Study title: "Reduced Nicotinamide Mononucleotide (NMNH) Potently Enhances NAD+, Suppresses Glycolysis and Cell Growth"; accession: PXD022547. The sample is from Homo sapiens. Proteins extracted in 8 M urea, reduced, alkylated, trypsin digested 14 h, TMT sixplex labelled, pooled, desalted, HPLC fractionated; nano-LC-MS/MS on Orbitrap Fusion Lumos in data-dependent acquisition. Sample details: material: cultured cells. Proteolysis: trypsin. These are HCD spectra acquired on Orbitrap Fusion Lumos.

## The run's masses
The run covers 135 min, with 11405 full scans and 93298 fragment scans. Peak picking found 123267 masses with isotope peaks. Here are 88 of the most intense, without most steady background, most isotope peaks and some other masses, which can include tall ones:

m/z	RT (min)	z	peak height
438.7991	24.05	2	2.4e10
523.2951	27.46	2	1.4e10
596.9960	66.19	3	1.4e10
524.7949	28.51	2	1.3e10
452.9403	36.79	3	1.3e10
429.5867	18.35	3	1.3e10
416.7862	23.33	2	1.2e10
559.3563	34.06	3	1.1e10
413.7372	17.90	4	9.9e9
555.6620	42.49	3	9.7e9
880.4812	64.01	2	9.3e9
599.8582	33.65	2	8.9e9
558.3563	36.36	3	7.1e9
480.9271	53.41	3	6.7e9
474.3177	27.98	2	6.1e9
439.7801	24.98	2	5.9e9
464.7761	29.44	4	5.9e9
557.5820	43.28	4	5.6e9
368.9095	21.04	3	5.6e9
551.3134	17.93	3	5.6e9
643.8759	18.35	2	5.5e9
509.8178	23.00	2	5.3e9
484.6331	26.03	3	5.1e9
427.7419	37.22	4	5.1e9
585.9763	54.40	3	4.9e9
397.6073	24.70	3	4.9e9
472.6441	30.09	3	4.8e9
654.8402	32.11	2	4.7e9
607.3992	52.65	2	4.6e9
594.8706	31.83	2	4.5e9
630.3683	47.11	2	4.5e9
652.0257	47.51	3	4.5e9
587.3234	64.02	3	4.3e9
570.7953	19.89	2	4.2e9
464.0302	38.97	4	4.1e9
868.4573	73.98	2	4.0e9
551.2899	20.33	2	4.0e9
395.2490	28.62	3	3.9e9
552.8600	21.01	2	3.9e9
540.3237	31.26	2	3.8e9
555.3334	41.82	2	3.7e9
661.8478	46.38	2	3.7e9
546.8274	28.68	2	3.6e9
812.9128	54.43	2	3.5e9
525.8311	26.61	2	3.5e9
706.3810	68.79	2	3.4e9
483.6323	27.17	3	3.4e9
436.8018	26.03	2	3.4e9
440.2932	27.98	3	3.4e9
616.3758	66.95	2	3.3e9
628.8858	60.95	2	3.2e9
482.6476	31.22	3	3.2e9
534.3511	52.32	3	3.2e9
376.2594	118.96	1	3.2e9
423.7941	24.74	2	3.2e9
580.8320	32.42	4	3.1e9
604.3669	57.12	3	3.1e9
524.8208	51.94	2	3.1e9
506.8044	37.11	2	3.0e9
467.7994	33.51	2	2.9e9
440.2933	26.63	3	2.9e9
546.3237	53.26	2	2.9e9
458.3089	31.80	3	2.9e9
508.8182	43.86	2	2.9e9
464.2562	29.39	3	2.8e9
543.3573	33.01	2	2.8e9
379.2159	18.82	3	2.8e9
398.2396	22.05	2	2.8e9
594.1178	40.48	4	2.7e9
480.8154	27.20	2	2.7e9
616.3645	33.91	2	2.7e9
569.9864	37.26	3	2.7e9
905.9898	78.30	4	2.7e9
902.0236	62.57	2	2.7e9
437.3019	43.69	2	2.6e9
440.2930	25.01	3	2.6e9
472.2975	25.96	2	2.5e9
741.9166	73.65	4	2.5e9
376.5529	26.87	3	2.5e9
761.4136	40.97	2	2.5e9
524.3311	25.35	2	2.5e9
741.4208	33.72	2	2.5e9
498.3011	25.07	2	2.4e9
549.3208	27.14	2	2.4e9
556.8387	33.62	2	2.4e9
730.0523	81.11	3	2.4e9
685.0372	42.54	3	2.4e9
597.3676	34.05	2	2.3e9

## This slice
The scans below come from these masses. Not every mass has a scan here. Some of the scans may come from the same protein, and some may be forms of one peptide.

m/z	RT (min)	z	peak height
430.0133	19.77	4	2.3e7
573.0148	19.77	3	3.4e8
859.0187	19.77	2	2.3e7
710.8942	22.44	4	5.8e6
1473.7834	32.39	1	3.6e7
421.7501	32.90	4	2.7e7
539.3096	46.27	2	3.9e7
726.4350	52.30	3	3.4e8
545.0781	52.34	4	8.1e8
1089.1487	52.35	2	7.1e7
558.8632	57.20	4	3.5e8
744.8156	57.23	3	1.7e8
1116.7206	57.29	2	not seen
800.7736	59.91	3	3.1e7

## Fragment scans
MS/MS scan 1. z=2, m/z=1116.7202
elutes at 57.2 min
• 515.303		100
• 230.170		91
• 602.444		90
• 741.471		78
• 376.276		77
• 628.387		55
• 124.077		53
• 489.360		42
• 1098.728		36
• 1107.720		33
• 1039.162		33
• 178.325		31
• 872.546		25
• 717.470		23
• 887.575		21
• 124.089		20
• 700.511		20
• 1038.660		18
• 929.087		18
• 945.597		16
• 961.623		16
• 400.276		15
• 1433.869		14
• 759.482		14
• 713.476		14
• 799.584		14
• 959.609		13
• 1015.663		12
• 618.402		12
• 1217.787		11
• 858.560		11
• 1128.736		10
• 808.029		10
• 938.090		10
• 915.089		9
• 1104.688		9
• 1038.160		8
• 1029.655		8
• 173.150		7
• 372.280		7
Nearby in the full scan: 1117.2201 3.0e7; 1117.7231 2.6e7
Peak assignments:
- y1, 376.276
- y2, 489.360
- y3, 618.402
- y6, 1217.787
- y8, 1433.869
- y10++, 945.597
- b2, 700.511
- b3, 799.584
- b5, 1015.663
- b6, 1128.736
- b8++, 808.029
- b9++, 872.546
- b10++, 929.087
- prec-H2O++, 1107.720
- whole tag, 230.170
Ranked matches:
1) (+229.16)-LK(+229.16)VSELK(+229.16)EELK(+229.16)	confident, 99%
From: Heterogeneous nuclear ribonucleoprotein U (HNRNPU, Q00839)

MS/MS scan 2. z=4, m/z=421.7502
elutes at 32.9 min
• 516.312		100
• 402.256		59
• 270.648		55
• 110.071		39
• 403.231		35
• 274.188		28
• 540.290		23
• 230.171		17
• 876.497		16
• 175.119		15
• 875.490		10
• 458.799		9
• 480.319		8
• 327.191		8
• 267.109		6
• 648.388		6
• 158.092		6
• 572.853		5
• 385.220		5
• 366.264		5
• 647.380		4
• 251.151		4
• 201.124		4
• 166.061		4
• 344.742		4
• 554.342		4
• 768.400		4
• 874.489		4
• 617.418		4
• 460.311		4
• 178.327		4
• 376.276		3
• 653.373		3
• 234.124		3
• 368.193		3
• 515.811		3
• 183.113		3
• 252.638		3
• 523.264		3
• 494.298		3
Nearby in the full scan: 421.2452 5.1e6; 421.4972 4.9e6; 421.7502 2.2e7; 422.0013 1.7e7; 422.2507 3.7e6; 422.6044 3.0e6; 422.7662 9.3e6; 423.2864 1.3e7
Peak assignments:
- y1, 175.119
- y2, 274.188
- y3, 403.231
- y4, 540.290
- y4++, 270.648
- y5, 653.373
- y5++, 327.191
- y6, 768.400
- b2++, 344.742
- b3++, 402.256
- b4++, 458.799
- b5++, 516.312
- b6++, 572.853
- y1-NH3, 158.092
- y3-H2O, 385.220
- y4-NH3, 523.264
- int(IH), 251.151
- int(HE), 267.109
- Imm-H, 110.071
- whole tag, 230.171
Ranked matches:
1) (+229.16)-TK(+229.16)DIDIHEVR	confident, 99%
From: Heterogeneous nuclear ribonucleoprotein U (HNRNPU, Q00839)

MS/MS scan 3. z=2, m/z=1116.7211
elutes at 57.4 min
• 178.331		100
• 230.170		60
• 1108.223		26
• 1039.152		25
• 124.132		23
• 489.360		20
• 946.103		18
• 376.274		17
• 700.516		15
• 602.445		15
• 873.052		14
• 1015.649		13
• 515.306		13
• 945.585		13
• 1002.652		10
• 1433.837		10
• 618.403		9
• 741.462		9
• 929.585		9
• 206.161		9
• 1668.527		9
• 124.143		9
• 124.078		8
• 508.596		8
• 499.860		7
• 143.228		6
Same precursor as scan 1 and at about the same time. The peaks in common include that scan's b2, b5, y1, y2, y3 and y10++.
Peak assignments:
- y1, 376.274
- y2, 489.360
- y3, 618.403
- y8, 1433.837
- y10++, 945.585
- b2, 700.516
- b5, 1015.649
- prec-NH3++, 1108.223
- whole tag, 230.170
Ranked matches:
1) (+229.16)-LK(+229.16)VSELK(+229.16)EELK(+229.16)	confident, 99%
From: Heterogeneous nuclear ribonucleoprotein U (HNRNPU, Q00839)

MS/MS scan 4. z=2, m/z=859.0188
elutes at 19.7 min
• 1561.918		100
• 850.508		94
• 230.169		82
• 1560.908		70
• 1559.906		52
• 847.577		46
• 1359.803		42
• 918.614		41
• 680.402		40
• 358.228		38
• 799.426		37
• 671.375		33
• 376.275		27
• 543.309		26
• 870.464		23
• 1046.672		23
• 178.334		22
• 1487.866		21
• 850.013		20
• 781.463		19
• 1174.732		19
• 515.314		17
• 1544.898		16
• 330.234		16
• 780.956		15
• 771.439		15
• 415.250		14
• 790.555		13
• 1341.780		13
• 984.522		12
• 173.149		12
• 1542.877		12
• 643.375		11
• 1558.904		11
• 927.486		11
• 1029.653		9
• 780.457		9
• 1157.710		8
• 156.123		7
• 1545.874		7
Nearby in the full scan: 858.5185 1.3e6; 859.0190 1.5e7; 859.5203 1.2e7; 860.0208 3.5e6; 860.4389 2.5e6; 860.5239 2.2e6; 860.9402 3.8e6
Peak assignments:
- y1, 376.275
- y3, 790.555
- y4, 847.577
- y5, 918.614
- y6, 1046.672
- y7, 1174.732
- y9, 1359.803
- b1, 358.228
- b2, 415.250
- b3, 543.309
- b5, 799.426
- b6, 870.464
- b7, 927.486
- y6-NH3, 1029.653
- y7-NH3, 1157.710
- a1, 330.234
- a3, 515.314
- prec-H2O++, 850.013
- prec-NH3++, 850.508
- whole tag, 230.169
Ranked matches:
1) (+229.16)-QGQQQAGGK(+229.16)K(+229.16)	confident, 99%
From: Heterogeneous nuclear ribonucleoprotein U (HNRNPU, Q00839)

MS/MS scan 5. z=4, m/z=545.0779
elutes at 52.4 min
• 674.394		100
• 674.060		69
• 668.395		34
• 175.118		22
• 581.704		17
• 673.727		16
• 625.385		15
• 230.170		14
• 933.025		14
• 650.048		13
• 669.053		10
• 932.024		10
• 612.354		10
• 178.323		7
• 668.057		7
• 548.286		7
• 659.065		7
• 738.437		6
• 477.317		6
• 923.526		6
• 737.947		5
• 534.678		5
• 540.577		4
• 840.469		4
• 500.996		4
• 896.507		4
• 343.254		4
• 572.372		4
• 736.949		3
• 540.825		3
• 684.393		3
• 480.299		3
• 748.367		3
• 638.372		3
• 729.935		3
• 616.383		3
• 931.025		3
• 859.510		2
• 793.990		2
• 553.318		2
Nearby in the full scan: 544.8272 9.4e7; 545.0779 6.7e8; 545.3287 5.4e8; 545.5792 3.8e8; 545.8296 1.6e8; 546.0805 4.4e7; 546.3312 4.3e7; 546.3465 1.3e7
Peak assignments:
- y1, 175.118
- y4, 548.286
- y6, 748.367
- y7++, 553.318
- y9++, 638.372
- y12+++, 612.354
- b1, 343.254
- b5++, 480.299
- b7+++, 477.317
- b8+++, 500.996
- b10+++, 581.704
- b11+++, 625.385
- b12+++, 668.395
- prec-H2O++++, 540.577
- prec-NH3++++, 540.825
- whole tag, 230.170
Ranked matches:
1) (+229.16)-LSDK(+229.16)GLK(+229.16)AELMER	confident, 99%
From: Heterogeneous nuclear ribonucleoprotein U (HNRNPU, Q00839)

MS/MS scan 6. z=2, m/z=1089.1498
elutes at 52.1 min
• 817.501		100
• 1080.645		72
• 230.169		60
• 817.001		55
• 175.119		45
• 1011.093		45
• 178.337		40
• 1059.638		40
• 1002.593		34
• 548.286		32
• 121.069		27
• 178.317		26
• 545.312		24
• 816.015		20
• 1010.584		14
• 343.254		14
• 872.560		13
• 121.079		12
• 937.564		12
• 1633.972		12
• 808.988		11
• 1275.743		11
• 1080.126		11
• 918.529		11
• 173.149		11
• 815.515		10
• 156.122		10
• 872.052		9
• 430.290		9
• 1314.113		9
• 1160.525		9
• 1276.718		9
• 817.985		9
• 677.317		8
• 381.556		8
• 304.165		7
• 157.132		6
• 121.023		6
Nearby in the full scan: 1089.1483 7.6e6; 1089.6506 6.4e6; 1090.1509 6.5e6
Same neutral mass as scan 5, in a different charge state and at about the same time. The peaks in common include that scan's b1, y1 and y4.
Peak assignments:
- y1, 175.119
- y2, 304.165
- y4, 548.286
- y5, 677.317
- y9, 1275.743
- y10++, 817.001
- b1, 343.254
- b2, 430.290
- b3, 545.312
- b9++, 815.515
- b10++, 872.052
- b11++, 937.564
- prec-H2O++, 1080.126
- prec-NH3++, 1080.645
- whole tag, 230.169
- b9++ M+1, 816.015
- y10++ M+1, 817.501
- b10++ M+1, 872.560
Ranked matches:
1) (+229.16)-LSDK(+229.16)GLK(+229.16)AELMER	confident, 99%
From: Heterogeneous nuclear ribonucleoprotein U (HNRNPU, Q00839)

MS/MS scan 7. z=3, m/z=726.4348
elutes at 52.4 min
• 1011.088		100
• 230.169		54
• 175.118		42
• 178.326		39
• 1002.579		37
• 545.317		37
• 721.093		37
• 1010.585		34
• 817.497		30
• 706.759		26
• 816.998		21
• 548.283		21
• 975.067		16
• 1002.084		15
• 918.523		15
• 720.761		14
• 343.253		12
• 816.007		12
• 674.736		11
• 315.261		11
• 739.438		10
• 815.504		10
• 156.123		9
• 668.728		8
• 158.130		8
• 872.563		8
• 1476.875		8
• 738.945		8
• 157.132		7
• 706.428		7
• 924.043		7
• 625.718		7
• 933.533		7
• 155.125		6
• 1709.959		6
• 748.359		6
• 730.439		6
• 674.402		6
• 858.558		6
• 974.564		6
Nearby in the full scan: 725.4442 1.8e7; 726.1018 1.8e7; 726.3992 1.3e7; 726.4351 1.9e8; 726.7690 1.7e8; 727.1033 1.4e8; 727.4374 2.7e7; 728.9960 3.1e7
The same neutral mass as scan 5, in a different charge state and at about the same time. The peaks in common include that scan's b1, y1, y4 and y6.
Peak assignments:
- y1, 175.118
- y4, 548.283
- y6, 748.359
- y10++, 816.998
- b1, 343.253
- b3, 545.317
- b9++, 815.504
- b12++, 1002.084
- a1, 315.261
- prec-NH3+++, 720.761
- whole tag, 230.169
- b9++ M+1, 816.007
- y10++ M+1, 817.497
Ranked matches:
1) (+229.16)-LSDK(+229.16)GLK(+229.16)AELMER	fairly confident, 90%
From: Heterogeneous nuclear ribonucleoprotein U (HNRNPU, Q00839)

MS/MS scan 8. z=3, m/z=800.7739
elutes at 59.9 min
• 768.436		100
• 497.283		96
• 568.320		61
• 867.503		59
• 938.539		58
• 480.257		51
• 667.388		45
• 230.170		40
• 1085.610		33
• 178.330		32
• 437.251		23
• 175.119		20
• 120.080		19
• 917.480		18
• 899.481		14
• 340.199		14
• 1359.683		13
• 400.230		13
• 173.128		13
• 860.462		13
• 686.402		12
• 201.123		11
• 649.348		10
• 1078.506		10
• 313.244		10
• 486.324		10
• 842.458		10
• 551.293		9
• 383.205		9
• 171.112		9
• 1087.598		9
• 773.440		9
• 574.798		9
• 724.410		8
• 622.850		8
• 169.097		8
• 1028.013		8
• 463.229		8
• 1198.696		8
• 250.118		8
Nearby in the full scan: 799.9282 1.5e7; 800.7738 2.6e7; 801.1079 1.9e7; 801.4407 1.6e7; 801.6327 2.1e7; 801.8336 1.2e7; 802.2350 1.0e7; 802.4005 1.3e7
Peak assignments:
- y1, 175.119
- y4, 400.230
- y5, 497.283
- y6, 568.320
- y7, 667.388
- y8, 768.436
- y9, 867.503
- y10, 938.539
- y11, 1085.610
- y12, 1198.696
- b5, 686.402
- b6, 773.440
- b7, 860.462
- b8, 917.480
- y4-NH3, 383.205
- y5-NH3, 480.257
- y6-NH3, 551.293
- b7-H2O, 842.458
- b8-H2O, 899.481
- b12-H2O++, 649.348
- int(AP), 169.097
- int(AV), 171.112
- int(SL-CO), 173.128
- int(SL), 201.123
- int(AGK(+229.16)), 486.324
- Imm-F, 120.080
- whole tag, 230.170
Ranked matches:
1) EAAGK(+229.16)SSGPTSLFAVTVAPPGAR	confident, 99%
From: Heterogeneous nuclear ribonucleoprotein U (HNRNPU, Q00839)

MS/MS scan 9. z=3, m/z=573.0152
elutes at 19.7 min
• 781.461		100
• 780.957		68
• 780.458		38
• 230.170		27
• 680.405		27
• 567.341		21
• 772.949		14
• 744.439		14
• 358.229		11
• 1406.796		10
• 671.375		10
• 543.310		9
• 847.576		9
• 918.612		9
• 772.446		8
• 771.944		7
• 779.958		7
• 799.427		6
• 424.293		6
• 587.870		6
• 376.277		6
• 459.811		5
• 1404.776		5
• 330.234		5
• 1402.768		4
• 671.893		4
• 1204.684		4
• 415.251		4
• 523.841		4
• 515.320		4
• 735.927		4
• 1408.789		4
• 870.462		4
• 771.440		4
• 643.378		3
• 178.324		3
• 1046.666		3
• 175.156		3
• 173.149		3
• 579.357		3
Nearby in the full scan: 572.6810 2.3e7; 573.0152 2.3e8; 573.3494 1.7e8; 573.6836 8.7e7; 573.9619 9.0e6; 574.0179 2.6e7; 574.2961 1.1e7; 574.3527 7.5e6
Same neutral mass as scan 4, at another charge and at about the same time. Recurring here: that scan's b2, b3, b5, b6, y1, y4, y5 and y6.
Peak assignments:
- y1, 376.277
- y4, 847.576
- y4++, 424.293
- y5, 918.612
- y5++, 459.811
- y6, 1046.666
- y6++, 523.841
- y7++, 587.870
- y9++, 680.405
- b1, 358.229
- b2, 415.251
- b3, 543.310
- b4, 671.375
- b5, 799.427
- b6, 870.462
- y7-NH3++, 579.357
- y9-NH3++, 671.893
- a1, 330.234
- a3, 515.320
- a4, 643.378
- prec-NH3+++, 567.341
- whole tag, 230.170
Ranked matches:
1) (+229.16)-QGQQQAGGK(+229.16)K(+229.16)	confident, 99%
From: Heterogeneous nuclear ribonucleoprotein U (HNRNPU, Q00839)

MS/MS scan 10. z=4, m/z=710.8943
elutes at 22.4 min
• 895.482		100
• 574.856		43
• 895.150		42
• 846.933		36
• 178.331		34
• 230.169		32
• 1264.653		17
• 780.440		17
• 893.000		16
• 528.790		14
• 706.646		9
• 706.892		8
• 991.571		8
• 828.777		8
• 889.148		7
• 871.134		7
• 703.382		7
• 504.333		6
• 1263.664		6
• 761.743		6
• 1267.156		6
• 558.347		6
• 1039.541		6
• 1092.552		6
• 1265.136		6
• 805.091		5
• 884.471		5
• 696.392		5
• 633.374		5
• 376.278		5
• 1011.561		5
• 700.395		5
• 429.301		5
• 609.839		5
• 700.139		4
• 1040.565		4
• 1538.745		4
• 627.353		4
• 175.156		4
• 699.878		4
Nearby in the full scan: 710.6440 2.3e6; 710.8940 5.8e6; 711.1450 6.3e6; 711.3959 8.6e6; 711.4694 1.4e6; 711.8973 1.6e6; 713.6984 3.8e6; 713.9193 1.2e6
Peak assignments:
- y1, 376.278
- y2, 504.333
- y3, 633.374
- y6++, 574.856
- y9++, 696.392
- y11++, 780.440
- y14++, 893.000
- y21+++, 761.743
- b2, 429.301
- b3, 558.347
- b10++, 528.790
- b18++, 846.933
- b10-NH3, 1039.541
- b13-H2O, 1263.664
- b13-NH3, 1264.653
- prec-NH3++++, 706.646
- whole tag, 230.169
- prec-NH3++++ M+1, 706.892
Ranked matches:
1) (+229.16)-KAEGGGGGGRPGAPAAGDGK(+229.16)TEQK(+229.16)	tentative, 55%
2) K(+229.16)AEGGGGGGRPGAPAAGDGK(+229.16)TEQK(+229.16)	doubtful, 35%
Positional isomers that this scan does not fully resolve.
From: Heterogeneous nuclear ribonucleoprotein U (HNRNPU, Q00839)

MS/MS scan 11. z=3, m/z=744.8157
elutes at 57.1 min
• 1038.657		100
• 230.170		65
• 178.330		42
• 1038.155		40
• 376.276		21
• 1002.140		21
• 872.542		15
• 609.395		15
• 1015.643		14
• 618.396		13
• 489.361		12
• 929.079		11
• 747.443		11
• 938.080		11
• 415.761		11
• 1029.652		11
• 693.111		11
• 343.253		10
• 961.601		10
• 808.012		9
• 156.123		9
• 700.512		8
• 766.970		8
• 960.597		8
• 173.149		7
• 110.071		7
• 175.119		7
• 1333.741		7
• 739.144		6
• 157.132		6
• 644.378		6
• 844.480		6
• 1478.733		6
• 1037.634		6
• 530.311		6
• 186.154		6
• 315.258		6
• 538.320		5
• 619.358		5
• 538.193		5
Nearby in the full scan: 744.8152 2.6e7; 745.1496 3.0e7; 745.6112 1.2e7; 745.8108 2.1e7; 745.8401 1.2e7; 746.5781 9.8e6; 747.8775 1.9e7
The same neutral mass as scan 1, at another charge and at about the same time. Shared peaks include scan 1's b2, b5, b8++, b9++, b10++, y1, y2 and y3.
Peak assignments:
- y1, 376.276
- y2, 489.361
- y3, 618.396
- y4, 747.443
- y6++, 609.395
- y9++, 766.970
- b1, 343.253
- b2, 700.512
- b5, 1015.643
- b8++, 808.012
- b9++, 872.542
- b10++, 929.079
- a1, 315.258
- prec-NH3+++, 739.144
- whole tag, 230.170
Ranked matches:
1) (+229.16)-LK(+229.16)VSELK(+229.16)EELK(+229.16)	confident, 99%
From: Heterogeneous nuclear ribonucleoprotein U (HNRNPU, Q00839)

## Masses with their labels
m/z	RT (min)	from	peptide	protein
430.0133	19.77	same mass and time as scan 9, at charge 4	(+229.16)-QGQQQAGGK(+229.16)K(+229.16)	HNRNPU
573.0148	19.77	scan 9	(+229.16)-QGQQQAGGK(+229.16)K(+229.16)	HNRNPU
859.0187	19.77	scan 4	(+229.16)-QGQQQAGGK(+229.16)K(+229.16)	HNRNPU
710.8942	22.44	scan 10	(+229.16)-KAEGGGGGGRPGAPAAGDGK(+229.16)TEQK(+229.16) (site uncertain)	HNRNPU
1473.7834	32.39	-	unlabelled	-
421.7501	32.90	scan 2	(+229.16)-TK(+229.16)DIDIHEVR	HNRNPU
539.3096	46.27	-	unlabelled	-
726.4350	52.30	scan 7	(+229.16)-LSDK(+229.16)GLK(+229.16)AELMER	HNRNPU
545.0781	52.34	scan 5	(+229.16)-LSDK(+229.16)GLK(+229.16)AELMER	HNRNPU
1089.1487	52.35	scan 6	(+229.16)-LSDK(+229.16)GLK(+229.16)AELMER	HNRNPU
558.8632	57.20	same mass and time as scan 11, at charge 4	(+229.16)-LK(+229.16)VSELK(+229.16)EELK(+229.16)	HNRNPU
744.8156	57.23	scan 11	(+229.16)-LK(+229.16)VSELK(+229.16)EELK(+229.16)	HNRNPU
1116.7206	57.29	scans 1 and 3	(+229.16)-LK(+229.16)VSELK(+229.16)EELK(+229.16)	HNRNPU
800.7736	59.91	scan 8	EAAGK(+229.16)SSGPTSLFAVTVAPPGAR	HNRNPU

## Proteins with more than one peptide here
- Scans 1, 2, 3, 4, 5, 6, 7, 8, 9, 10 and 11: 6 peptides of Heterogeneous nuclear ribonucleoprotein U (HNRNPU, Q00839). These scans cover residues 11-21, 25-37, 182-238 and 351-360 of its 825 residues.